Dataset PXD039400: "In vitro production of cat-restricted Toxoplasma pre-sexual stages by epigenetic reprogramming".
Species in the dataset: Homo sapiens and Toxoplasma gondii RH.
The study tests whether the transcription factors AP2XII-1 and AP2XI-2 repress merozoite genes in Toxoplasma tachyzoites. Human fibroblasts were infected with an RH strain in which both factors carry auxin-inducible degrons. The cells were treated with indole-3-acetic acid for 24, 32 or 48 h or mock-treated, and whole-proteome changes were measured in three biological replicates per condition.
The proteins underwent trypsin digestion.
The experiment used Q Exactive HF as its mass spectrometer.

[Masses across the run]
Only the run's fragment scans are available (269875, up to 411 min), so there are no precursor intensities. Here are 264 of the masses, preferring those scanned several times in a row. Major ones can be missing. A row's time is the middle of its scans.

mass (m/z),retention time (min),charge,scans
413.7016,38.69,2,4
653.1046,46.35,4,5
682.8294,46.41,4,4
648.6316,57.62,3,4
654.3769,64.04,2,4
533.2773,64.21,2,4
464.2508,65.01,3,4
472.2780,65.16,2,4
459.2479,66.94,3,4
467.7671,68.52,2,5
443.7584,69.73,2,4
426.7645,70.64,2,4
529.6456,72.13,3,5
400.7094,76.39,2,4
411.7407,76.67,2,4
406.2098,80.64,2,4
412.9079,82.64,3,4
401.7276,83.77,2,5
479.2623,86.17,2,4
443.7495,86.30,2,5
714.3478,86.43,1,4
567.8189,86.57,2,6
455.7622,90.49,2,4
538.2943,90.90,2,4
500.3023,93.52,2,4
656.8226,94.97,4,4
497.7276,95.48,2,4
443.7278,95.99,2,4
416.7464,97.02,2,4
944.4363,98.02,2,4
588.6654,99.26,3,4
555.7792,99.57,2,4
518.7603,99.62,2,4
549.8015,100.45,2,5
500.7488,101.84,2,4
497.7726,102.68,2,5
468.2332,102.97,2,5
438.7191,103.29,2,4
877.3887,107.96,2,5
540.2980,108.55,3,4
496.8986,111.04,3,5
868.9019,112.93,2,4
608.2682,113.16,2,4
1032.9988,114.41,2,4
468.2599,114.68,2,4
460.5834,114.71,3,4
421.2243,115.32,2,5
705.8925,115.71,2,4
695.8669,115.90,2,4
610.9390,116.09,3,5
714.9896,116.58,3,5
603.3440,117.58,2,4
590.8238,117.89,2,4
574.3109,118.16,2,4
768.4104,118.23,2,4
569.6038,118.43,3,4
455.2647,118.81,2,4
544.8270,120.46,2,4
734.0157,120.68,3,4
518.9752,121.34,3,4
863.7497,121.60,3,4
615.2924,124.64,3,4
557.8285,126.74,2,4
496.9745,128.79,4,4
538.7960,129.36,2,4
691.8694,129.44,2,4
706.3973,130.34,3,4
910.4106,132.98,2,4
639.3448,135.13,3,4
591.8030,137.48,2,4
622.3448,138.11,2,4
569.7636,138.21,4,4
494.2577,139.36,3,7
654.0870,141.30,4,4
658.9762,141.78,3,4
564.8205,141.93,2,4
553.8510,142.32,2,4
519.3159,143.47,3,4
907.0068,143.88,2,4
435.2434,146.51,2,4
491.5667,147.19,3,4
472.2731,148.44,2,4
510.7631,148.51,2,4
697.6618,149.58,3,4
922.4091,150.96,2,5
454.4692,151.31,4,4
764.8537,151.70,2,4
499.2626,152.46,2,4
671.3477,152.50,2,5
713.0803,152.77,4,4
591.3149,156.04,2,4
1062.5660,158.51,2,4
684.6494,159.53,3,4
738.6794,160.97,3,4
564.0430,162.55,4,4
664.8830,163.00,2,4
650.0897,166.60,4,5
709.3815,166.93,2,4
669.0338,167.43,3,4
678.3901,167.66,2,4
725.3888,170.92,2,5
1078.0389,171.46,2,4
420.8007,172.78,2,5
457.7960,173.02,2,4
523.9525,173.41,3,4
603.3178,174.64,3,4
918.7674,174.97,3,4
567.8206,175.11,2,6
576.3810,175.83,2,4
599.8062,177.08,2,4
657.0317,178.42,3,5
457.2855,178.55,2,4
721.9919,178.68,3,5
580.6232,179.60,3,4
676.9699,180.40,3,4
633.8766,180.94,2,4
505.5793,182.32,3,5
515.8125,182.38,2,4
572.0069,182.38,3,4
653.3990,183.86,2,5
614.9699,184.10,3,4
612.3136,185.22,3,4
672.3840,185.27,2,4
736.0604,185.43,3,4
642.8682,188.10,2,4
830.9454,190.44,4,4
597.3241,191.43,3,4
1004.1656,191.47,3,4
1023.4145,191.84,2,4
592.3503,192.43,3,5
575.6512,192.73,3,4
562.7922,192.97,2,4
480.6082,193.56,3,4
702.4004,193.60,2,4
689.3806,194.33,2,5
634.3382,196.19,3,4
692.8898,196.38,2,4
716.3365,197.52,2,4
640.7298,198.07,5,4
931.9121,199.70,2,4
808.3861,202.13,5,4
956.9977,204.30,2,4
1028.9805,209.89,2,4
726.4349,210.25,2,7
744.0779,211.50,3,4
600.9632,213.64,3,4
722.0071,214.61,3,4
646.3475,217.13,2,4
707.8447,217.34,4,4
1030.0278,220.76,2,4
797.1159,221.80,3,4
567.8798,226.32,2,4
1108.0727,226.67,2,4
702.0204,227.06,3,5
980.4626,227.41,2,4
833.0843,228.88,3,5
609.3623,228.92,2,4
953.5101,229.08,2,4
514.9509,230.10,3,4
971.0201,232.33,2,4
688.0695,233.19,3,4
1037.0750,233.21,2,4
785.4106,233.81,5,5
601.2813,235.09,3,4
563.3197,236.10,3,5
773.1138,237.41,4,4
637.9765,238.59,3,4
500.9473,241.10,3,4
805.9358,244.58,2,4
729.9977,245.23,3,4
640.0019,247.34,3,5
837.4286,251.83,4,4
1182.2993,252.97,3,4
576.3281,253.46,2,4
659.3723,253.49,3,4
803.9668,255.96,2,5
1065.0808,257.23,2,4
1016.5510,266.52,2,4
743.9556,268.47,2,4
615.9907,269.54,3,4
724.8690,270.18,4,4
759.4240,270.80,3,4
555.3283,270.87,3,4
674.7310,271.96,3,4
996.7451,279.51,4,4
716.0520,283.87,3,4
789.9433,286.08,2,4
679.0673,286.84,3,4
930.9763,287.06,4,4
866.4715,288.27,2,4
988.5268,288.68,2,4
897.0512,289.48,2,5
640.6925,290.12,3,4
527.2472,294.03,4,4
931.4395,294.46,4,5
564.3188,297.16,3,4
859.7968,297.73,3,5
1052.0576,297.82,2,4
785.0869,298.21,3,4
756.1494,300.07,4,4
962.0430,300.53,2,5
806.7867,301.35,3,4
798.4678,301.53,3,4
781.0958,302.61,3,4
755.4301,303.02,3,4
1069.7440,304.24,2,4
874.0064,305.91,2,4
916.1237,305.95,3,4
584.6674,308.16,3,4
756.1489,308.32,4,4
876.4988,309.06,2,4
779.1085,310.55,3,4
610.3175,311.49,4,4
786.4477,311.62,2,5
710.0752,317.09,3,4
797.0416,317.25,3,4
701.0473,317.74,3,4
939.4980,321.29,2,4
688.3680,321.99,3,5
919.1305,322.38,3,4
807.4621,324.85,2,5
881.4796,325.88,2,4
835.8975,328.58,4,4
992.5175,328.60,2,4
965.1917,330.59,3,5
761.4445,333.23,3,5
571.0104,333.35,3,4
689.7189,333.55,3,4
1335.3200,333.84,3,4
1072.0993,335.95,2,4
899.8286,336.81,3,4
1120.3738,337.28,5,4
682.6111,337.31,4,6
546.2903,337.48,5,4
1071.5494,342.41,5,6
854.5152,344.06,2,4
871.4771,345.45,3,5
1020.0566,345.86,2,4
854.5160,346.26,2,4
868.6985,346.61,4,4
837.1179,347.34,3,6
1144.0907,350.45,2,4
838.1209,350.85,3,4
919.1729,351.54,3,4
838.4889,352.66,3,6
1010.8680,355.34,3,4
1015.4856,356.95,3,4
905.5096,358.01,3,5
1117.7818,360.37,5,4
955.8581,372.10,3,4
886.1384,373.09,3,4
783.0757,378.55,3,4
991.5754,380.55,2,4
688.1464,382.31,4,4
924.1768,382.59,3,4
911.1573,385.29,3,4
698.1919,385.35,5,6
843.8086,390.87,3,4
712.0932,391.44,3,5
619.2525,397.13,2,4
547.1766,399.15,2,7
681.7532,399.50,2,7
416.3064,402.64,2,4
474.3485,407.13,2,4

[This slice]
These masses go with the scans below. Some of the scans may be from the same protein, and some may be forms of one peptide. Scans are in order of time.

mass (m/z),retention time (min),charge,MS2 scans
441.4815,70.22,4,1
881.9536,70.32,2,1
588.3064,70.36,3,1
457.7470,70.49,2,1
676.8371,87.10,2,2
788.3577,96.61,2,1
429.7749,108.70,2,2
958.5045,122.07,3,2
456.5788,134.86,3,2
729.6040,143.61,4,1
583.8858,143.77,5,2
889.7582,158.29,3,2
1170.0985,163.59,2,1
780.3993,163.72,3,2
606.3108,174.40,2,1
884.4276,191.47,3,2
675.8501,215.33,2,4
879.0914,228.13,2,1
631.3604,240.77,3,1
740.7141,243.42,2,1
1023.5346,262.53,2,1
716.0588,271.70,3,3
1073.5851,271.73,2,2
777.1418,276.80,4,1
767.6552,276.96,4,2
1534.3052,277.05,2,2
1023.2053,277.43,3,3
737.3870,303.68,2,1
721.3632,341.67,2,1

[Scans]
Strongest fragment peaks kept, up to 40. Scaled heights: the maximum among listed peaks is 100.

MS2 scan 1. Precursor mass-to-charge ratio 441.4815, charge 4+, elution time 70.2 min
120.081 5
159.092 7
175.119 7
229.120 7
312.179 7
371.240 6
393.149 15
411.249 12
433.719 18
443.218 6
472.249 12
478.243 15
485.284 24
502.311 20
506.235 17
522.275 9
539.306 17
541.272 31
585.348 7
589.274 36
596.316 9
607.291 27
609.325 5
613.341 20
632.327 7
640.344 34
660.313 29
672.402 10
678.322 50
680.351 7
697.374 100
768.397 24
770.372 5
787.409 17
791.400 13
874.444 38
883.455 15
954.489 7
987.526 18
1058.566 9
Call: EGSHITAIAWGTQVHR
Certainty: secure
Lower-ranked matches: nothing close
From: 3-methyl-2-oxobutanoate dehydrogenase (2-methylpropanoyl-transferring) (BN1205_099490, B9PIV3, Toxoplasma gondii)
Peak labels: y1 (175.119); y2 (312.179); y3 (411.249); y4 (539.306); y6 (697.374); y7 (883.455); y8 (954.489); y4-17 (522.275); y6-17 (680.351); y7-17^2 (433.719); b4-18 (393.149); b5-18 (506.235); b6-18 (607.291); b7-18 (678.322); b8-18 (791.400); Imm-W (159.092)

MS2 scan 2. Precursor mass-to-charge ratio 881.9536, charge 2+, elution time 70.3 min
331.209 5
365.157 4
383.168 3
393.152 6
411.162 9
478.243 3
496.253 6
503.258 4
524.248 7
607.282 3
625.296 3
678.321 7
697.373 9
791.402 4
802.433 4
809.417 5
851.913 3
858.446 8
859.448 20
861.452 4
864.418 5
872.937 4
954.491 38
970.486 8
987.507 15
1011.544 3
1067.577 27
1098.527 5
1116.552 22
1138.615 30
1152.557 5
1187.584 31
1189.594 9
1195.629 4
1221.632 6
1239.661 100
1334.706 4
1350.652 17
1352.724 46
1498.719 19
Call: EGSHITAIAWGTQVHR
Certainty: probable
Lower-ranked matches: nothing close
From: 3-methyl-2-oxobutanoate dehydrogenase (2-methylpropanoyl-transferring) (BN1205_099490, B9PIV3, Toxoplasma gondii)
Peak labels: y6 (697.373); y8 (954.491); y9 (1067.577); y10 (1138.615); y11 (1239.661); b4 (411.162); b5 (524.248); b6 (625.296); b8 (809.417); b4-18 (393.152); b6-18 (607.282); b7-18 (678.321); b8-18 (791.402); a4 (383.168); a5 (496.253)

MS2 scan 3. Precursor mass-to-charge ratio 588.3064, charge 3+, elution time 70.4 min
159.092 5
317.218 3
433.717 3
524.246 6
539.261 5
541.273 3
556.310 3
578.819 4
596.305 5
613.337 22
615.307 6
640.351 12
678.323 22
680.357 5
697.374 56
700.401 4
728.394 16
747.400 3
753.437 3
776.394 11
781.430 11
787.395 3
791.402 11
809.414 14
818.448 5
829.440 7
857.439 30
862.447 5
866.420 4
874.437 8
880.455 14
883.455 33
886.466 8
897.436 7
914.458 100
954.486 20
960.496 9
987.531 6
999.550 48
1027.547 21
Same neutral mass as scan 1, in a different charge state and at about the same time. The peaks in common include scan 1's y6, y7 and y8.
Call: EGSHITAIAWGTQVHR
Certainty: probable
Lower-ranked matches: nothing close
From: 3-methyl-2-oxobutanoate dehydrogenase (2-methylpropanoyl-transferring) (BN1205_099490, B9PIV3, Toxoplasma gondii)
Peak labels: y5 (640.351); y6 (697.374); y7 (883.455); y8 (954.486); b5 (524.246); b8 (809.414); b9 (880.455); y7-17 (866.420); y7-17^2 (433.717); b7-18 (678.323); b8-18 (791.402); b9-18 (862.447); Imm-W (159.092)
Looks chimeric with: RDELTLEGIK, charge 2, m/z 587.33; its peaks: y3 (317.218); b5 (615.307); b6 (728.394); b7 (857.439); b8 (914.458); b9 (1027.547)

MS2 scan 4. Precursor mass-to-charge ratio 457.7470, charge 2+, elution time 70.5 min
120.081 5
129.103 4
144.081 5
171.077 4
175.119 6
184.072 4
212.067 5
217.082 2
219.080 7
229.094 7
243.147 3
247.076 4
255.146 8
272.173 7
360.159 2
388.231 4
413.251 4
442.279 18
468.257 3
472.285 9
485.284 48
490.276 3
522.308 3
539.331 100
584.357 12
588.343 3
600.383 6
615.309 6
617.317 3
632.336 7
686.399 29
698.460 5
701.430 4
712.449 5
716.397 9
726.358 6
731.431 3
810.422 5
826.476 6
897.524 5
Call: NNFPGLPR
Certainty: secure
Lower-ranked matches: nothing close
From: GPI-anchored surface protein (SUS1, P90614, Toxoplasma gondii)
Peak labels: y1 (175.119); y2 (272.173); y4 (442.279); y5 (539.331); y6 (686.399); b2 (229.094); y2-17 (255.146); y5-17 (522.308); b2-17 (212.067); Imm-F (120.081)

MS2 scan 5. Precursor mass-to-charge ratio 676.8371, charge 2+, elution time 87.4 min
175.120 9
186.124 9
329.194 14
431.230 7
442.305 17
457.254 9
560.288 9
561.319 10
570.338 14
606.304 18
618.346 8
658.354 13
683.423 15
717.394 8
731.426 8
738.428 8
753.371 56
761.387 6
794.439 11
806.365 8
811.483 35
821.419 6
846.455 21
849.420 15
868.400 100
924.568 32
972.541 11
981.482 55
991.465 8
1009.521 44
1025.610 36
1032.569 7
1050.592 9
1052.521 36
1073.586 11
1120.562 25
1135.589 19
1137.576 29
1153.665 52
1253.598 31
Call: VGGSAIDFTVAC[+57.0215]R
Certainty: secure
Lower-ranked matches: nothing close
From: 3-methyl-2-oxobutanoate dehydrogenase (2-methylpropanoyl-transferring) (BN1205_099490, B9PIV3, Toxoplasma gondii)
Peak labels: y1 (175.120); y5 (606.304); y6 (753.371); y7 (868.400); y8 (981.482); y9 (1052.521); y12 (1253.598); a3 (186.124)

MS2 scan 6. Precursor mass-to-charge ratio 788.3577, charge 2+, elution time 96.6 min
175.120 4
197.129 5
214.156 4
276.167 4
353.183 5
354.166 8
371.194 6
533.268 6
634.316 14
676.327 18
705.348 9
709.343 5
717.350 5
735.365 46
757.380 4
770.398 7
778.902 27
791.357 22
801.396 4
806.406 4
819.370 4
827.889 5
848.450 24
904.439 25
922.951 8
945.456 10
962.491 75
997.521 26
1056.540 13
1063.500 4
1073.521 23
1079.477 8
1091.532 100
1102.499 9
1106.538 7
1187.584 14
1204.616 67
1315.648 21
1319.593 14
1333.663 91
Call: GAQNDWLN[+0.9840]GEDLSR
Certainty: probable
Lower-ranked matches: nothing close
From: GPI-anchored surface protein (SUS1, P90614, Toxoplasma gondii)
Peak labels: y1 (175.120); y6 (676.327); y7 (791.357); y8 (904.439); y11 (1319.593)

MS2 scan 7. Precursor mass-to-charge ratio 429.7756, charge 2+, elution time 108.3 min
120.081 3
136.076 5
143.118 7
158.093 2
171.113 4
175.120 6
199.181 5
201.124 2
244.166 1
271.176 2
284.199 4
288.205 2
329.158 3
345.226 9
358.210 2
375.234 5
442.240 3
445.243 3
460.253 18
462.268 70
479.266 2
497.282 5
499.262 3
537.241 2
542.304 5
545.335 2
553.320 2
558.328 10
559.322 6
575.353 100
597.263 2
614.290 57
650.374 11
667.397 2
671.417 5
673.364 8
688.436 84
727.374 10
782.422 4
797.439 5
Call: GLLLSSIR
Certainty: secure
Lower-ranked matches: nothing close
From: 3-methyl-2-oxobutanoate dehydrogenase (2-methylpropanoyl-transferring) (BN1205_099490, B9PIV3, Toxoplasma gondii)
Peak labels: y1 (175.120); y2 (288.205); y3 (375.234); y4 (462.268); y5 (575.353); y6 (688.436); b2 (171.113); b3 (284.199); y1-17 (158.093); y2-17 (271.176); y3-17 (358.210); y4-17 (445.243); y5-17 (558.328); a2 (143.118); LS internal (201.124)

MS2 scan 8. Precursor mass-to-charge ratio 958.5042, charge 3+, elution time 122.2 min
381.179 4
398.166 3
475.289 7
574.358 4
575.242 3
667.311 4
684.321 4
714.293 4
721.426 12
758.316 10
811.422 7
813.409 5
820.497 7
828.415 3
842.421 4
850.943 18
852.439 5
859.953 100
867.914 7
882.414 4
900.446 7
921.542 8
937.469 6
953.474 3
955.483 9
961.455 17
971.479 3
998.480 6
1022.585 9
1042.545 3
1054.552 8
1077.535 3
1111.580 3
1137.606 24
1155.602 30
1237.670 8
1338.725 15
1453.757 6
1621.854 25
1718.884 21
Call: LAASKPNADSVTPPADTTNTTVFVGGLTK
Certainty: probable
Lower-ranked matches: nothing close
From: RRM / zinc finger (CCCH type) domain-containing protein (BN1205_057990, B9QJ84, Toxoplasma gondii)
Peak labels: y5 (475.289); y6 (574.358); y7 (721.426); y8 (820.497); y9 (921.542); y10 (1022.585); y12 (1237.670); y13 (1338.725); y14 (1453.757); y16 (1621.854); y16^2 (811.422); y17 (1718.884); y17^2 (859.953); b10 (955.483); b11 (1054.552); b12 (1155.602); y17-18^2 (850.943); b10-18 (937.469); b12-18 (1137.606); PPAD internal (381.179); PNAD internal (398.166)

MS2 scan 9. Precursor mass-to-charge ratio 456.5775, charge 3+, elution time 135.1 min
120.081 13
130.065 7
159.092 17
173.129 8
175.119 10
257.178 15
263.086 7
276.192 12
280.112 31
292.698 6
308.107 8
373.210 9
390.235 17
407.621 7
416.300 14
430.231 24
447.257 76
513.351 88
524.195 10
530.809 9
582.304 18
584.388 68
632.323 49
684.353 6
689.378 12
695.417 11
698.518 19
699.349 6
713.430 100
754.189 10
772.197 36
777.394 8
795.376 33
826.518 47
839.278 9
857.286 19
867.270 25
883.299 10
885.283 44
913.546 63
Call: C[+57.0215]FFSLEAPIKR
Certainty: secure
Lower-ranked matches: nothing close
From: 3-methyl-2-oxobutanoate dehydrogenase (2-methylpropanoyl-transferring) (BN1205_099490, B9PIV3, Toxoplasma gondii)
Peak labels: y1 (175.119); y3 (416.300); y4 (513.351); y4^2 (257.178); y5 (584.388); y5^2 (292.698); y6 (713.430); y7 (826.518); y8 (913.546); y9^2 (530.809); b2 (308.107); y6-18 (695.417); b4-18 (524.195); a2 (280.112); Imm-F (120.081)

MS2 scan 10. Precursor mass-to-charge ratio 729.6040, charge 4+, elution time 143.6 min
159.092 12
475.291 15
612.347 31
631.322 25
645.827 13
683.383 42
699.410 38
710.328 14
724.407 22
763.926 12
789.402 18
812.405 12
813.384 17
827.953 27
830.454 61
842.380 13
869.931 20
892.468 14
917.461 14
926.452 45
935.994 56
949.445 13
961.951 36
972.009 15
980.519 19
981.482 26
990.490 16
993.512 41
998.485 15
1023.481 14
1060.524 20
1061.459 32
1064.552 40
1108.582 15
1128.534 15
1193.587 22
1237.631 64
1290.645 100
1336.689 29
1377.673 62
Call: STWGAVGHGGLYHSQSPEAYFAHASGLK
Certainty: probable
Lower-ranked matches: nothing close
From: 3-methyl-2-oxobutanoate dehydrogenase (2-methylpropanoyl-transferring) (BN1205_099490, B9PIV3, Toxoplasma gondii)
Peak labels: y5 (475.291); y6 (612.347); y7 (683.383); y8 (830.454); y9 (993.512); y10 (1064.552); y11 (1193.587); y12 (1290.645); y12^2 (645.827); y13 (1377.673); y20^2 (1060.524); b11 (1023.481); b16^2 (813.384); b19^2 (961.951); Imm-W (159.092)

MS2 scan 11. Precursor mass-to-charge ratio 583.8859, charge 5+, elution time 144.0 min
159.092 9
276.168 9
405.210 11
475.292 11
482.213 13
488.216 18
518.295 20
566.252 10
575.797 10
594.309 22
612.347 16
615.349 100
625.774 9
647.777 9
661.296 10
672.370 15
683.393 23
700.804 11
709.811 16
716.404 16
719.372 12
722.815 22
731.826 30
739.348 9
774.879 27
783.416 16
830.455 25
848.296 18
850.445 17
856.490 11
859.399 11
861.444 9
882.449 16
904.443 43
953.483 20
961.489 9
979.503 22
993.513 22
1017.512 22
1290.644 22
The same neutral mass as scan 10, in a different charge state and at about the same time. The peaks in common include scan 10's y5, y6, y7, y8, y9 and y12.
Call: STWGAVGHGGLYHSQSPEAYFAHASGLK
Certainty: uncertain
Lower-ranked matches: nothing close
From: 3-methyl-2-oxobutanoate dehydrogenase (2-methylpropanoyl-transferring) (BN1205_099490, B9PIV3, Toxoplasma gondii), if the peptide is right
Peak labels: y5 (475.292); y6 (612.347); y7 (683.393); y8 (830.455); y9 (993.513); y12 (1290.644); Imm-W (159.092)

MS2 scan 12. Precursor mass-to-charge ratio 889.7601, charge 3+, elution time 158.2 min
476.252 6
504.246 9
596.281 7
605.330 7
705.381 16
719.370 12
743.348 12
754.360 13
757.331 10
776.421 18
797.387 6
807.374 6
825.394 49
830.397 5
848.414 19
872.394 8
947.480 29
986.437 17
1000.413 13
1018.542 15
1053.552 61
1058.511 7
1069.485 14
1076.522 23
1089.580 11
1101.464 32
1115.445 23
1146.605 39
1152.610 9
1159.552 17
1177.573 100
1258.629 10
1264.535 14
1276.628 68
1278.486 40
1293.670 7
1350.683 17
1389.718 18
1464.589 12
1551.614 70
Call: C[+57.0215]LITHEAPM[+15.9949]TM[+15.9949]GFGAELASTIQEK
Certainty: probable
Lower-ranked matches: nothing close
From: 3-methyl-2-oxobutanoate dehydrogenase (2-methylpropanoyl-transferring) (BN1205_099490, B9PIV3, Toxoplasma gondii)
Peak labels: y6 (705.381); y7 (776.421); y9 (1018.542); y10 (1089.580); y11 (1146.605); y12 (1293.670); y13 (1350.683); b6 (754.360); b7 (825.394); b9 (1069.485)
Looks chimeric with: GADFLVTEVENGGSLGSK, charge 2, m/z 890.44; its peaks: b5 (504.246); y7 (605.330); y8 (719.370); y9 (848.414); y10 (947.480); y11 (1076.522); y12 (1177.573); y14 (1389.718)

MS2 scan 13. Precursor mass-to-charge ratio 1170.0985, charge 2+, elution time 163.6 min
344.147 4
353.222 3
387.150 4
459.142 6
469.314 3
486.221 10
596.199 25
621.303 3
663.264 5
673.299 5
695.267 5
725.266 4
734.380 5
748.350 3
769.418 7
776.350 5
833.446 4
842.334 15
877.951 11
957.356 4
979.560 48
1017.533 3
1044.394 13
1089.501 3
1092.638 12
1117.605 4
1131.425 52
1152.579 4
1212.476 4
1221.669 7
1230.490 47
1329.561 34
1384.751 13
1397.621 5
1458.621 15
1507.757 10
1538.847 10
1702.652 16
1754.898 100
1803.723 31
Call: AAVDEVPTGDYELPLSHADIVK
Certainty: probable
Lower-ranked matches: nothing close
From: 3-methyl-2-oxobutanoate dehydrogenase (2-methylpropanoyl-transferring) (BN1205_099490, B9PIV3, Toxoplasma gondii)
Peak labels: y7 (769.418); y9 (979.560); y10 (1092.638); y11 (1221.669); y12 (1384.751); y16 (1754.898); y16^2 (877.951); b5 (486.221); VDE internal (344.147); PLSHAD internal (621.303); PTGDYE internal (663.264)

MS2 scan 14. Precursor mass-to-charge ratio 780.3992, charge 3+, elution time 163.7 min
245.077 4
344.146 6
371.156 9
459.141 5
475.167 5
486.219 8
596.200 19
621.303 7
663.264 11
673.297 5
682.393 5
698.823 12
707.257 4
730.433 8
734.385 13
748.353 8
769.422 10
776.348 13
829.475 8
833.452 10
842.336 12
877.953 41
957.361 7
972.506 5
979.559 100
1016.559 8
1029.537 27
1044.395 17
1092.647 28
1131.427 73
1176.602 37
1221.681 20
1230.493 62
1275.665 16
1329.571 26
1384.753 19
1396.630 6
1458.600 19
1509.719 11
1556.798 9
The same neutral mass as scan 13, in a different charge state and at about the same time. The peaks in common include that scan's b5, y7, y9, y10, y11, y12 and y16^2.
Call: AAVDEVPTGDYELPLSHADIVK
Certainty: probable
Lower-ranked matches: nothing close
From: 3-methyl-2-oxobutanoate dehydrogenase (2-methylpropanoyl-transferring) (BN1205_099490, B9PIV3, Toxoplasma gondii)
Peak labels: y6 (682.393); y7 (769.422); y9 (979.559); y10 (1092.647); y11 (1221.681); y12 (1384.753); y14 (1556.798); y16^2 (877.953); b5 (486.219); VDE internal (344.146); PTGD internal (371.156); PLSHAD internal (621.303); PTGDYE internal (663.264)

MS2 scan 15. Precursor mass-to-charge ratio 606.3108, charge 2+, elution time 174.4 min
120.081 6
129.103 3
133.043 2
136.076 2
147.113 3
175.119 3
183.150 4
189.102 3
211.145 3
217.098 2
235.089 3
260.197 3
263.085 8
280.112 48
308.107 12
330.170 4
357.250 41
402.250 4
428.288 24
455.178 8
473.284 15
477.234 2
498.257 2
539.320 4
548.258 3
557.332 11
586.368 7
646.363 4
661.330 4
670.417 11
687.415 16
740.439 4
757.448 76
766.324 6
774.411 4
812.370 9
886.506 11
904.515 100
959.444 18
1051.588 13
Against scan 9, the neutral mass is about 156.10 Da lighter. Shared peaks include scan 9's b2. Moved by the same mass: that scan's y3 to 260.197 (y2 here), y4 to 357.250 (y3 here), y5 to 428.288 (y4 here), y6 to 557.332 (y5 here), y7 to 670.417 (y6 here).
Call: C[+57.0215]FFSLEAPIK
Certainty: secure
Lower-ranked matches: nothing close
From: 3-methyl-2-oxobutanoate dehydrogenase (2-methylpropanoyl-transferring) (BN1205_099490, B9PIV3, Toxoplasma gondii)
Peak labels: y1 (147.113); y2 (260.197); y3 (357.250); y4 (428.288); y5 (557.332); y6 (670.417); y7 (757.448); y8 (904.515); y9 (1051.588); b2 (308.107); b3 (455.178); y1-18 (129.103); y5-18 (539.320); y8-18 (886.506); b6-18 (766.324); a1 (133.043); a2 (280.112); PI-28 internal (183.150); PI internal (211.145); FSLE internal (477.234); Imm-F (120.081)
Looks chimeric with: GVLM[+15.9949]SHGNFVATIAGAVR, charge 3, m/z 605.99; its peaks: y1 (175.119); y4 (402.250); y5 (473.284); y6 (586.368); y7 (687.415); b8 (812.370); b9 (959.444)

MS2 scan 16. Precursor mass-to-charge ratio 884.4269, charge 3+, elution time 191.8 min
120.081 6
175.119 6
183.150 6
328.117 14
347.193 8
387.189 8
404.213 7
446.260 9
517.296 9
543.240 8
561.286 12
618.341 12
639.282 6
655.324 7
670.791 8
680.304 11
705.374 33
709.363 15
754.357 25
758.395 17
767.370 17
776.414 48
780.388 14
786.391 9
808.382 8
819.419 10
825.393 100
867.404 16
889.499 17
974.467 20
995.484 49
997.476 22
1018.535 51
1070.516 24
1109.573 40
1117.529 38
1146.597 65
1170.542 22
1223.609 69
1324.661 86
Against scan 12, this peptide measures about 16.00 Da lighter. Shared peaks include scan 12's b6, b7, y6, y7, y9 and y11.
Call: C[+57.0215]LITHEAPM[+15.9949]TMGFGAELASTIQEK
Certainty: favoured
Lower-ranked matches: C[+57.0215]LITHEAPMTM[+15.9949]GFGAELASTIQEK (outside chance)
From: 3-methyl-2-oxobutanoate dehydrogenase (2-methylpropanoyl-transferring) (BN1205_099490, B9PIV3, Toxoplasma gondii)
Peak labels for the first candidate: y3 (404.213); y4 (517.296); y5 (618.341); y6 (705.374); y7 (776.414); y8 (889.499); y9 (1018.535); y11 (1146.597); b6 (754.357); b7 (825.393); b10 (1170.542); y3-17 (387.189); y7-18 (758.395); b12-18^2 (670.791); Imm-F (120.081)

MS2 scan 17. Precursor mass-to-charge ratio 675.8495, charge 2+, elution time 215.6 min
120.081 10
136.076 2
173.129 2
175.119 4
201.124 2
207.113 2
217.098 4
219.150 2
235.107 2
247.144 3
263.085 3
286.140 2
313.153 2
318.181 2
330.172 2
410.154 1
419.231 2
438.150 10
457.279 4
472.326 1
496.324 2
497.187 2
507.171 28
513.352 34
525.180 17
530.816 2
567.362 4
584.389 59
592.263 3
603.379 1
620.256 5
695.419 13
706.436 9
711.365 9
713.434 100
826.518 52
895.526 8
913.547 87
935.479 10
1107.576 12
Compared with scan 9, the neutral mass is about 17.03 Da lighter. The peaks in common include that scan's y1, y4, y5, y6, y7, y8 and y9^2.
Call: C[+39.9949]FFSLEAPIKR
Certainty: favoured
Lower-ranked matches: nothing close
From: 3-methyl-2-oxobutanoate dehydrogenase (2-methylpropanoyl-transferring) (BN1205_099490, B9PIV3, Toxoplasma gondii), if the peptide is right
Peak labels: y1 (175.119); y4 (513.352); y5 (584.389); y6 (713.434); y7 (826.518); y8 (913.547); y8^2 (457.279); y9^2 (530.816); b3 (438.150); b4 (525.180); y4-17 (496.324); y5-17 (567.362); y6-18 (695.419); b4-18 (507.171); b5-18 (620.256); a2 (263.085); a3 (410.154); a4 (497.187); SL-28 internal (173.129); SL internal (201.124); FS-28 internal (207.113); FS-18 internal (217.098); FS internal (235.107); Imm-F (120.081)

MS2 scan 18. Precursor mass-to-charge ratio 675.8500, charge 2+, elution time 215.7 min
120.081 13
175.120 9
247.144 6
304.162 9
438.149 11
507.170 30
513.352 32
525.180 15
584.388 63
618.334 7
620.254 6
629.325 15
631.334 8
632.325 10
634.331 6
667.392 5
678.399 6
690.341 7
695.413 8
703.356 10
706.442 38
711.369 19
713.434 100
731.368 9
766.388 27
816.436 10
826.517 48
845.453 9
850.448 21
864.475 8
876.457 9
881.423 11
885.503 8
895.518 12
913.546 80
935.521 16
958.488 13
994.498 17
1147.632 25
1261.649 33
Against scan 9, the neutral mass is about 17.03 Da lighter. The peaks in common include that scan's y1, y4, y5, y6, y7 and y8.
Call: C[+39.9949]FFSLEAPIKR
Certainty: favoured
Lower-ranked matches: nothing close
From: 3-methyl-2-oxobutanoate dehydrogenase (2-methylpropanoyl-transferring) (BN1205_099490, B9PIV3, Toxoplasma gondii), if the peptide is right
Peak labels: y1 (175.120); y4 (513.352); y5 (584.388); y6 (713.434); y7 (826.517); y8 (913.546); b3 (438.149); b4 (525.180); b4-18 (507.170); b5-18 (620.254); Imm-F (120.081)

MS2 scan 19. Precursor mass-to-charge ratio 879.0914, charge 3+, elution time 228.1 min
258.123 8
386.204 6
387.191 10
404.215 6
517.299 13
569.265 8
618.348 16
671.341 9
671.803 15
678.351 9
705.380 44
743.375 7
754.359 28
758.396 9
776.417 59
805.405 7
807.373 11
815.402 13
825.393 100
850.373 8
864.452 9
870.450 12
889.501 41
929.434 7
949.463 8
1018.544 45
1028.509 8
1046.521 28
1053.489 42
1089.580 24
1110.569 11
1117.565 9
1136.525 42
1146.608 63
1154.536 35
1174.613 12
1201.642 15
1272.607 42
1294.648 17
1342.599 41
Against scan 12, this peptide measures about 32.01 Da lighter. The peaks in common include scan 12's b6, b7, y6, y7, y9, y10 and y11.
Call: C[+57.0215]LITHEAPMTMGFGAELASTIQEK
Certainty: secure
Lower-ranked matches: nothing close
From: 3-methyl-2-oxobutanoate dehydrogenase (2-methylpropanoyl-transferring) (BN1205_099490, B9PIV3, Toxoplasma gondii)
Peak labels: y3 (404.215); y4 (517.299); y5 (618.348); y6 (705.380); y7 (776.417); y8 (889.501); y9 (1018.544); y10 (1089.580); y11 (1146.608); b6 (754.359); b7 (825.393); b9 (1053.489); b10 (1154.536); b12 (1342.599); b12^2 (671.803); y3-18 (386.204); y3-17 (387.191); b10-18 (1136.525)

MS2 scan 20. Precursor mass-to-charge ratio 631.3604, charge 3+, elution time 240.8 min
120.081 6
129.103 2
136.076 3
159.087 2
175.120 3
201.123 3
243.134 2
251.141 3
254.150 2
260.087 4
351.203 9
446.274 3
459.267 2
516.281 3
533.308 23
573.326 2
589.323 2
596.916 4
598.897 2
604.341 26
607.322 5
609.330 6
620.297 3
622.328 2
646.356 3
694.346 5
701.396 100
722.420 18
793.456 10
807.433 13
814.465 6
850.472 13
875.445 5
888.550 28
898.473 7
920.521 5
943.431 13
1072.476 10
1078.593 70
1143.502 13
Call: GTLLSHIAGLDLPASLSAR
Certainty: secure
Lower-ranked matches: nothing close
From: Polyprenyl synthetase superfamily protein (TGVEG_224490, B9Q7I8, Toxoplasma gondii)
Peak labels: y1 (175.120); y4 (446.274); y5 (533.308); y6 (604.341); y7 (701.396); y7^2 (351.203); y8 (814.465); b6 (609.330); b7 (722.420); b8 (793.456); b9 (850.472); b11 (1078.593); y5-17 (516.281); b3-18 (254.150); LS internal (201.123)

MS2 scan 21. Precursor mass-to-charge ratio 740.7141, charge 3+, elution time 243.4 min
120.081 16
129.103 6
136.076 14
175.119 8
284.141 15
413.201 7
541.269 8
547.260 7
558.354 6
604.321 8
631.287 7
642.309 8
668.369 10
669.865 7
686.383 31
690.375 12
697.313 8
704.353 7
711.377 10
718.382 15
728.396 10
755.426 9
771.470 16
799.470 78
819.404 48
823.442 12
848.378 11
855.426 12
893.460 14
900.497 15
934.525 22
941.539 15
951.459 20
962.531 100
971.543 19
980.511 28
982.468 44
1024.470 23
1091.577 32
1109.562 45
Call: RLDLTSLYFQYEEETLAK as its M+1 isotope
Certainty: probable
Lower-ranked matches: nothing close
From: Polyprenyl synthetase superfamily protein (TGVEG_224490, B9Q7I8, Toxoplasma gondii)
Peak labels: y6 (690.375); y7 (819.404); y8 (982.468); b6 (686.383); b7 (799.470); b8 (962.531); y1-18 (129.103); y9-17^2 (547.260); b6-18 (668.369); b9-18 (1091.577); a7 (771.470); Imm-F (120.081); Imm-Y (136.076)

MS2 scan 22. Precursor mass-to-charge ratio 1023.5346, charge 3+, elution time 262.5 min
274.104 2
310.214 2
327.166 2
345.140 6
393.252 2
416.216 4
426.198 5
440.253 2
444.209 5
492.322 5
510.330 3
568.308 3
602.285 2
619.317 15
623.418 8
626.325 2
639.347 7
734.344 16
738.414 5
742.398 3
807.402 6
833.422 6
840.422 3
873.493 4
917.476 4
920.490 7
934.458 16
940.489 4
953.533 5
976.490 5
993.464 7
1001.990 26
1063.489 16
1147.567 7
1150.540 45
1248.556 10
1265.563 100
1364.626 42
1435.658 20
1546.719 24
Call: GTDAVPIVSLLPGATLQAVN[+0.9840]SETVDQSTQR
Certainty: probable
Lower-ranked matches: nothing close
From: SAG-related sequence SRS22B (TGRH88_032080, A0A7J6K9W2, Toxoplasma gondii)
Peak labels: y5 (619.317); y6 (734.344); y7 (833.422); y8 (934.458); y10 (1150.540); y11 (1265.563); y12 (1364.626); y13 (1435.658); y19^2 (1001.990); b3 (274.104); b4 (345.140); b5 (444.209); b10 (953.533); y5-17 (602.285); y14-17 (1546.719); y19-17^2 (993.464); b5-18 (426.198); a5 (416.216); VPI internal (310.214); PGAT internal (327.166); PGATL internal (440.253); PIVSL internal (510.330); PGATLQ internal (568.308); PIVSLL internal (623.418)

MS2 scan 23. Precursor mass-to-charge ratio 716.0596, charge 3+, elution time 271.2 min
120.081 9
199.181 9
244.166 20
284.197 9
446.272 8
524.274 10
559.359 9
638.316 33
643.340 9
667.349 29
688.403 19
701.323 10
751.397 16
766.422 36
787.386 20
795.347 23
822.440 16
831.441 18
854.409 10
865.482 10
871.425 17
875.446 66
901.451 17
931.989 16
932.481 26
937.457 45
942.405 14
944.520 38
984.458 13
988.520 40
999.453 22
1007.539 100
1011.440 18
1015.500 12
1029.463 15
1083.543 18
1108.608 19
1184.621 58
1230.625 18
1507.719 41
Call: GLLLSSIRDDNPVVFFEPK
Certainty: probable
Lower-ranked matches: nothing close
From: 3-methyl-2-oxobutanoate dehydrogenase (2-methylpropanoyl-transferring) (BN1205_099490, B9PIV3, Toxoplasma gondii)
Peak labels: y2 (244.166); y5 (667.349); y6 (766.422); y7 (865.482); y15^2 (875.446); y16^2 (931.989); y17^2 (988.520); b3 (284.197); b11 (1184.621); y8-18 (944.520); Imm-F (120.081)

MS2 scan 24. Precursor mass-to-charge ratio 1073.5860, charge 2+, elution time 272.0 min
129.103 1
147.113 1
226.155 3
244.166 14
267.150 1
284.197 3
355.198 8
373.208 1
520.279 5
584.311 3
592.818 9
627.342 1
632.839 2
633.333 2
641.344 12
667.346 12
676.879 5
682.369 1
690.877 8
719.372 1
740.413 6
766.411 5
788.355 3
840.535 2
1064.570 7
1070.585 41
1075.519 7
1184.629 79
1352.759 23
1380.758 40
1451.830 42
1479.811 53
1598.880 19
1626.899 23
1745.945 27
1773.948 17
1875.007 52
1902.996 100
The same neutral mass as scan 23, in a different charge state. Shared peaks include scan 23's b3, b11, y2, y5 and y6.
Call: GLLLSSIRDDNPVVFFEPK
Certainty: secure
Lower-ranked matches: nothing close
From: 3-methyl-2-oxobutanoate dehydrogenase (2-methylpropanoyl-transferring) (BN1205_099490, B9PIV3, Toxoplasma gondii)
Peak labels: y1 (147.113); y2 (244.166); y3 (373.208); y4 (520.279); y5 (667.346); y6 (766.411); b3 (284.197); b8 (840.535); b10 (1070.585); b11 (1184.629); b11^2 (592.818); b12^2 (641.344); b13 (1380.758); b13^2 (690.877); b14 (1479.811); b14^2 (740.413); b15 (1626.899); b16 (1773.948); b17 (1902.996); y1-18 (129.103); y2-18 (226.155); y3-18 (355.198); b13-17^2 (682.369); a13 (1352.759); a14 (1451.830); a17 (1875.007); precursor-18^2 (1064.570); PVVFFE internal (719.372)

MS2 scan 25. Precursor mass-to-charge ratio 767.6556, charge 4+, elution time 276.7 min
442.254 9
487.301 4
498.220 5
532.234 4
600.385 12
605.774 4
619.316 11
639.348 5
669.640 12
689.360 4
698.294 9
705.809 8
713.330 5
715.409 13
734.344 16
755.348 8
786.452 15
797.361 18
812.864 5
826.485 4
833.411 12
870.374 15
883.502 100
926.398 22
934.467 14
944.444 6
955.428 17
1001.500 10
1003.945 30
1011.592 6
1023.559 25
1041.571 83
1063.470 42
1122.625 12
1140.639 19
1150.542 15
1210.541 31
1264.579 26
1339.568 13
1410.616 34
Compared with scan 22, the neutral mass is about 0.99 Da lighter. The peaks in common include that scan's y5, y6, y7, y8 and y10. Shifted by that mass, divided by the ion's charge: that scan's y11 to 1264.579, y19^2 to 1001.500.
Call: GTDAVPIVSLLPGATLQAVNSETVDQSTQR
Certainty: uncertain
Lower-ranked matches: nothing close
From: SAG-related sequence SRS22B (TGRH88_032080, A0A7J6K9W2, Toxoplasma gondii), if the peptide is right
Peak labels: y5 (619.316); y6 (734.344); y7 (833.411); y8 (934.467); y10 (1150.542); y11 (1264.579); y19^2 (1001.500)

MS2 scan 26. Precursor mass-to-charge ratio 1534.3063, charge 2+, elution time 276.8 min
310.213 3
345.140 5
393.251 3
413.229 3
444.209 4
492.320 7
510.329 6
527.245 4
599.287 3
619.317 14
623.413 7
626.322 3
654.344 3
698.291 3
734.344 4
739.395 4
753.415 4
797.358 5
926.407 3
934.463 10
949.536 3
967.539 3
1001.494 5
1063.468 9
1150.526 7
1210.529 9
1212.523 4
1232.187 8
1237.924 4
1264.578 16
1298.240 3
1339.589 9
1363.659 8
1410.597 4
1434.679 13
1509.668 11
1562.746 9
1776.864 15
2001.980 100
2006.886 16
Against scan 22, this peptide measures about 0.98 Da lighter. The peaks in common include that scan's b4, b5, y5, y6, y8 and y10. Moved by the same mass, divided by the ion's charge: scan 22's y11 to 1264.578, y12 to 1363.659, y13 to 1434.679, y19^2 to 1001.494.
Call: GTDAVPIVSLLPGATLQAVNSETVDQSTQR
Certainty: probable
Lower-ranked matches: nothing close
From: SAG-related sequence SRS22B (TGRH88_032080, A0A7J6K9W2, Toxoplasma gondii)
Peak labels: y5 (619.317); y6 (734.344); y8 (934.463); y10 (1150.526); y11 (1264.578); y12 (1363.659); y13 (1434.679); y14 (1562.746); y16 (1776.864); y19 (2001.980); y19^2 (1001.494); b4 (345.140); b5 (444.209); b7 (654.344); b8 (753.415); VPI internal (310.213); PIVSL internal (510.329); PIVSLL internal (623.413)

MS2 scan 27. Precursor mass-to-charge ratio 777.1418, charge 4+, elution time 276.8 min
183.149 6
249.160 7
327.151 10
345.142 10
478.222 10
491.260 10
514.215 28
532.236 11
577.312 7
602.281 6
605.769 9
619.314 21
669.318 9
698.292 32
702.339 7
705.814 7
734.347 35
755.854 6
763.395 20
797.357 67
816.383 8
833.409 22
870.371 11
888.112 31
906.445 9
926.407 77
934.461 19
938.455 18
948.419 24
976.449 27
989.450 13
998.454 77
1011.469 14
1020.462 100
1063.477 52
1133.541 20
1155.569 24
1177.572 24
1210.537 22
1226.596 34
Call: GTDAVPIVSLLPGATLQAVNSETVDQSTQR and a calcium ion in place of two protons (+37.947 Da), position not fixed by the fragments
Certainty: uncertain
Lower-ranked matches: nothing close
From: SAG-related sequence SRS22B (TGRH88_032080, A0A7J6K9W2, Toxoplasma gondii), if the peptide is right
Peak labels: y4 (491.260); y5 (619.314); y6 (734.347); y7 (833.409); y8 (934.461); y19^2 (1020.462); y21^2 (1133.541); y23^2 (1226.596); b4 (345.142); y5-17 (602.281); y7-17 (816.383); y19-18^2 (1011.469)

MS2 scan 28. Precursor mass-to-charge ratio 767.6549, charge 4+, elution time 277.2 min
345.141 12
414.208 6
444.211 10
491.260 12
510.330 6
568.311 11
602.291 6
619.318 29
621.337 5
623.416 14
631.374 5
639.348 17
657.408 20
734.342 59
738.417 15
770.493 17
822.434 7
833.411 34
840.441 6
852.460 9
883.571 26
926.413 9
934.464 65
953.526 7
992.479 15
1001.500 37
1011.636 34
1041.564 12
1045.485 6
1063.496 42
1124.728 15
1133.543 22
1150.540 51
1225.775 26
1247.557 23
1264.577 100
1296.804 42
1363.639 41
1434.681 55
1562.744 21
The same neutral mass as scan 26, in a different charge state and at about the same time. Shared peaks include that scan's y6, y8, y10, y11, y12, y13, y14 and y19^2.
Call: GTDAVPIVSLLPGATLQAVNSETVDQSTQR
Certainty: secure
Lower-ranked matches: nothing close
From: SAG-related sequence SRS22B (TGRH88_032080, A0A7J6K9W2, Toxoplasma gondii)
Peak labels: y4 (491.260); y5 (619.318); y6 (734.342); y7 (833.411); y8 (934.464); y9 (1063.496); y10 (1150.540); y11 (1264.577); y12 (1363.639); y13 (1434.681); y14 (1562.744); y19^2 (1001.500); b4 (345.141); b5 (444.211); b9 (840.441); b10 (953.526); y5-17 (602.291); y9-18 (1045.485); y11-17 (1247.557); y19-18^2 (992.479); b9-18 (822.434); PIVSL internal (510.330); PGATLQ internal (568.311); PIVSLL internal (623.416)

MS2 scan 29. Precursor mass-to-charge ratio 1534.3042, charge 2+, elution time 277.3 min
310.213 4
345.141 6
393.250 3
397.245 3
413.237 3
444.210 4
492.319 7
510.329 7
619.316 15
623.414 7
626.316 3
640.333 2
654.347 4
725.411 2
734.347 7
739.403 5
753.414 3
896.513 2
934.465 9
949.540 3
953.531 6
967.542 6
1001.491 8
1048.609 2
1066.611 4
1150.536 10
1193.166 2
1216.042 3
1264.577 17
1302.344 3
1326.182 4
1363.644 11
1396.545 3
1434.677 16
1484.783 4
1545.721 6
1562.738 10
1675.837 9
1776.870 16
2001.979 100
The same neutral mass as scan 28, in a different charge state and at about the same time. The peaks in common include scan 28's y6, y8, y10, y11, y12, y13, y14 and y19^2.
Call: GTDAVPIVSLLPGATLQAVNSETVDQSTQR
Certainty: secure
Lower-ranked matches: nothing close
From: SAG-related sequence SRS22B (TGRH88_032080, A0A7J6K9W2, Toxoplasma gondii)
Peak labels: y5 (619.316); y6 (734.347); y8 (934.465); y10 (1150.536); y11 (1264.577); y12 (1363.644); y13 (1434.677); y14 (1562.738); y15 (1675.837); y16 (1776.870); y19 (2001.979); y19^2 (1001.491); b4 (345.141); b5 (444.210); b7 (654.347); b8 (753.414); b10 (953.531); b11 (1066.611); y14-17 (1545.721); b11-18 (1048.609); VPI internal (310.213); PIVS internal (397.245); PIVSL internal (510.329); PIVSLL internal (623.414)

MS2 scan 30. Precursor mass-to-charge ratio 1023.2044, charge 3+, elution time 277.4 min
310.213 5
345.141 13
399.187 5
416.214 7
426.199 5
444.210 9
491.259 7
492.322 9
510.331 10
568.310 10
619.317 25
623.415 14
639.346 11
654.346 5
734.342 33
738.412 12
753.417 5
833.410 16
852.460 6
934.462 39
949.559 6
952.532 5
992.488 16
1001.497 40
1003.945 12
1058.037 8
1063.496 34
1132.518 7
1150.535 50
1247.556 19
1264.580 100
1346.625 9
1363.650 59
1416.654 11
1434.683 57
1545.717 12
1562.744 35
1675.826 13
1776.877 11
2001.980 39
Same neutral mass as scan 28, in a different charge state and at about the same time. Recurring here: that scan's y8, y9, y10, y11, y12, y13, y14 and y19^2.
Call: GTDAVPIVSLLPGATLQAVNSETVDQSTQR
Certainty: secure
Lower-ranked matches: nothing close
From: SAG-related sequence SRS22B (TGRH88_032080, A0A7J6K9W2, Toxoplasma gondii)
Peak labels: y4 (491.259); y5 (619.317); y6 (734.342); y7 (833.410); y8 (934.462); y9 (1063.496); y10 (1150.535); y11 (1264.580); y12 (1363.650); y13 (1434.683); y14 (1562.744); y15 (1675.826); y16 (1776.877); y19 (2001.980); y19^2 (1001.497); y20^2 (1058.037); b4 (345.141); b5 (444.210); b7 (654.346); b8 (753.417); y10-18 (1132.518); y11-17 (1247.556); y12-17 (1346.625); y14-17 (1545.717); y19-18^2 (992.488); b5-18 (426.199); a5 (416.214); VPI internal (310.213); PIVSL internal (510.331); PGATLQ internal (568.310); PIVSLL internal (623.415)

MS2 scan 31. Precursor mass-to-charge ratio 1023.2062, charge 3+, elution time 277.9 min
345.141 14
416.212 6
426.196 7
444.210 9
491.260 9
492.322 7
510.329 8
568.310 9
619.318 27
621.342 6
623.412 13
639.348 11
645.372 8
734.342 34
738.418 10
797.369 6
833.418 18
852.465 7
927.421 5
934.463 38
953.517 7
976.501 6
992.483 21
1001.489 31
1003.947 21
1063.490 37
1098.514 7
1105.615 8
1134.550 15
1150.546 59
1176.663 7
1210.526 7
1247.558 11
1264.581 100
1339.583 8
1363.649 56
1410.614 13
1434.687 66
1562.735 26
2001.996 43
Same neutral mass as scan 26, at another charge. Shared peaks include that scan's y8, y10, y11, y12, y13, y14, y19 and y19^2.
Call: GTDAVPIVSLLPGATLQAVNSETVDQSTQR
Certainty: secure
Lower-ranked matches: nothing close
From: SAG-related sequence SRS22B (TGRH88_032080, A0A7J6K9W2, Toxoplasma gondii)
Peak labels: y4 (491.260); y5 (619.318); y6 (734.342); y7 (833.418); y8 (934.463); y9 (1063.490); y10 (1150.546); y11 (1264.581); y12 (1363.649); y13 (1434.687); y14 (1562.735); y19 (2001.996); y19^2 (1001.489); b4 (345.141); b5 (444.210); b10 (953.517); y11-17 (1247.558); y19-18^2 (992.483); b5-18 (426.196); PIVSL internal (510.329); PGATLQ internal (568.310); PIVSLL internal (623.412)

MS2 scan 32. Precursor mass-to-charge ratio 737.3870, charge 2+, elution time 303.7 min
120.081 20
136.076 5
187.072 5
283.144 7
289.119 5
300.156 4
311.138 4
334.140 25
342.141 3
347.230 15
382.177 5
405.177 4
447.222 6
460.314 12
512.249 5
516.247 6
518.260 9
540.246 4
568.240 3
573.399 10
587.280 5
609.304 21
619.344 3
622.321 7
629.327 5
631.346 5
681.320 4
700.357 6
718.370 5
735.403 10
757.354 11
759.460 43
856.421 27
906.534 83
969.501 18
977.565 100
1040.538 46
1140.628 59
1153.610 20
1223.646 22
Call: DAFYAFGELLSIK
Certainty: secure
Lower-ranked matches: nothing close
From: RRM / zinc finger (CCCH type) domain-containing protein (BN1205_057990, B9QJ84, Toxoplasma gondii)
Peak labels: y3 (347.230); y4 (460.314); y5 (573.399); y7 (759.460); y8 (906.534); y9 (977.565); y10 (1140.628); b2 (187.072); b3 (334.140); b5 (568.240); a5 (540.246); FY-28 internal (283.144); GEL internal (300.156); FY internal (311.138); AFY internal (382.177); AFGE internal (405.177); FGEL internal (447.222); Imm-F (120.081); Imm-Y (136.076)

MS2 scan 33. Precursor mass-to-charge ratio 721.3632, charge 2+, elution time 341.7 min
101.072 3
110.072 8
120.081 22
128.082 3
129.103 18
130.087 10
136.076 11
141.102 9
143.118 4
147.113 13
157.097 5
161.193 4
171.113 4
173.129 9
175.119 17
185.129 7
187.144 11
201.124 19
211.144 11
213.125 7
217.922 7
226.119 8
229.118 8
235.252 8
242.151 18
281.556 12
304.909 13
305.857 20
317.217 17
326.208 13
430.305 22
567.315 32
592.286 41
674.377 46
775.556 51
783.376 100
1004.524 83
Call: no confident match

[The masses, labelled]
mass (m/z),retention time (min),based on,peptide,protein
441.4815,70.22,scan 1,EGSHITAIAWGTQVHR,3-methyl-2-oxobutanoate dehydrogenase (2-methylpropanoyl-transferring) (B9PIV3)
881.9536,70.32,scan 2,EGSHITAIAWGTQVHR,3-methyl-2-oxobutanoate dehydrogenase (2-methylpropanoyl-transferring) (B9PIV3)
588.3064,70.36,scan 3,EGSHITAIAWGTQVHR,3-methyl-2-oxobutanoate dehydrogenase (2-methylpropanoyl-transferring) (B9PIV3)
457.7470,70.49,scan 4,NNFPGLPR,SUS1
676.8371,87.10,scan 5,VGGSAIDFTVAC[+57.0215]R,3-methyl-2-oxobutanoate dehydrogenase (2-methylpropanoyl-transferring) (B9PIV3)
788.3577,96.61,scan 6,GAQNDWLN[+0.9840]GEDLSR,SUS1
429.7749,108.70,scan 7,GLLLSSIR,3-methyl-2-oxobutanoate dehydrogenase (2-methylpropanoyl-transferring) (B9PIV3)
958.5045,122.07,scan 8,LAASKPNADSVTPPADTTNTTVFVGGLTK,RRM / zinc finger (CCCH type) domain-containing protein (B9QJ84)
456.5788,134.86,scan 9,C[+57.0215]FFSLEAPIKR,3-methyl-2-oxobutanoate dehydrogenase (2-methylpropanoyl-transferring) (B9PIV3)
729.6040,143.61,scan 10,STWGAVGHGGLYHSQSPEAYFAHASGLK,3-methyl-2-oxobutanoate dehydrogenase (2-methylpropanoyl-transferring) (B9PIV3)
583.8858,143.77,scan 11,STWGAVGHGGLYHSQSPEAYFAHASGLK (uncertain),"3-methyl-2-oxobutanoate dehydrogenase (2-methylpropanoyl-transferring) (B9PIV3), if the peptide is right"
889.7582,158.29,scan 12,C[+57.0215]LITHEAPM[+15.9949]TM[+15.9949]GFGAELASTIQEK,3-methyl-2-oxobutanoate dehydrogenase (2-methylpropanoyl-transferring) (B9PIV3)
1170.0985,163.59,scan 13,AAVDEVPTGDYELPLSHADIVK,3-methyl-2-oxobutanoate dehydrogenase (2-methylpropanoyl-transferring) (B9PIV3)
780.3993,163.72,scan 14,AAVDEVPTGDYELPLSHADIVK,3-methyl-2-oxobutanoate dehydrogenase (2-methylpropanoyl-transferring) (B9PIV3)
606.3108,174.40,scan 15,C[+57.0215]FFSLEAPIK,3-methyl-2-oxobutanoate dehydrogenase (2-methylpropanoyl-transferring) (B9PIV3)
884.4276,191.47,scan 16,C[+57.0215]LITHEAPM[+15.9949]TMGFGAELASTIQEK (site uncertain),3-methyl-2-oxobutanoate dehydrogenase (2-methylpropanoyl-transferring) (B9PIV3)
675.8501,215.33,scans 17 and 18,C[+39.9949]FFSLEAPIKR (uncertain),"3-methyl-2-oxobutanoate dehydrogenase (2-methylpropanoyl-transferring) (B9PIV3), if the peptide is right"
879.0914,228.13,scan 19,C[+57.0215]LITHEAPMTMGFGAELASTIQEK,3-methyl-2-oxobutanoate dehydrogenase (2-methylpropanoyl-transferring) (B9PIV3)
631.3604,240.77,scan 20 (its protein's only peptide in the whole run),GTLLSHIAGLDLPASLSAR,Polyprenyl synthetase superfamily protein (B9Q7I8) (rests on one peptide)
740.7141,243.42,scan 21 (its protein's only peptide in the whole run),RLDLTSLYFQYEEETLAK as its M+1 isotope,Polyprenyl synthetase superfamily protein (B9Q7I8) (rests on one peptide)
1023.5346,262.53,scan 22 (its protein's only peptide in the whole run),GTDAVPIVSLLPGATLQAVN[+0.9840]SETVDQSTQR,SAG-related sequence SRS22B (A0A7J6K9W2) (rests on one peptide)
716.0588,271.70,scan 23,GLLLSSIRDDNPVVFFEPK,3-methyl-2-oxobutanoate dehydrogenase (2-methylpropanoyl-transferring) (B9PIV3)
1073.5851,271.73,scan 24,GLLLSSIRDDNPVVFFEPK,3-methyl-2-oxobutanoate dehydrogenase (2-methylpropanoyl-transferring) (B9PIV3)
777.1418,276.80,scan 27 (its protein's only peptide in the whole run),GTDAVPIVSLLPGATLQAVNSETVDQSTQR with a calcium ion in place of two protons (+37.947 Da) (unlocalised) (only a guess),"SAG-related sequence SRS22B (A0A7J6K9W2), if the peptide is right (rests on one peptide)"
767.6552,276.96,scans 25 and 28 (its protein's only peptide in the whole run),GTDAVPIVSLLPGATLQAVNSETVDQSTQR,SAG-related sequence SRS22B (A0A7J6K9W2) (rests on one peptide)
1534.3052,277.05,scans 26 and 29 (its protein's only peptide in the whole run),GTDAVPIVSLLPGATLQAVNSETVDQSTQR,SAG-related sequence SRS22B (A0A7J6K9W2) (rests on one peptide)
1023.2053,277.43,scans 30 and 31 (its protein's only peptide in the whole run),GTDAVPIVSLLPGATLQAVNSETVDQSTQR,SAG-related sequence SRS22B (A0A7J6K9W2) (rests on one peptide)
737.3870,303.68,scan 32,DAFYAFGELLSIK,RRM / zinc finger (CCCH type) domain-containing protein (B9QJ84)
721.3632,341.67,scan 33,no label,-

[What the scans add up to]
- Scans 1, 2, 3, 5, 7, 9, 10, 12, 13, 14, 15, 16, 19, 23 and 24: 9 peptides of 3-methyl-2-oxobutanoate dehydrogenase (2-methylpropanoyl-transferring) (BN1205_099490, B9PIV3, Toxoplasma gondii). These scans cover residues 76-88, 216-243, 255-273, 278-315 and 356-390 of its 423 residues. Scans 11, 17 and 18 may belong here too.
- Scans 4 and 6: 2 peptides of GPI-anchored surface protein (SUS1, P90614, Toxoplasma gondii). These scans cover residues 132-145 and 154-161 of its 420 residues.
- Scans 8 and 32: 2 peptides of RRM / zinc finger (CCCH type) domain-containing protein (BN1205_057990, B9QJ84, Toxoplasma gondii). These scans cover residues 214-242 and 251-263 of its 400 residues.
- Scans 20 and 21: 2 peptides of Polyprenyl synthetase superfamily protein (TGVEG_224490, B9Q7I8, Toxoplasma gondii). These scans cover residues 208-226 and 600-617 of its 646 residues.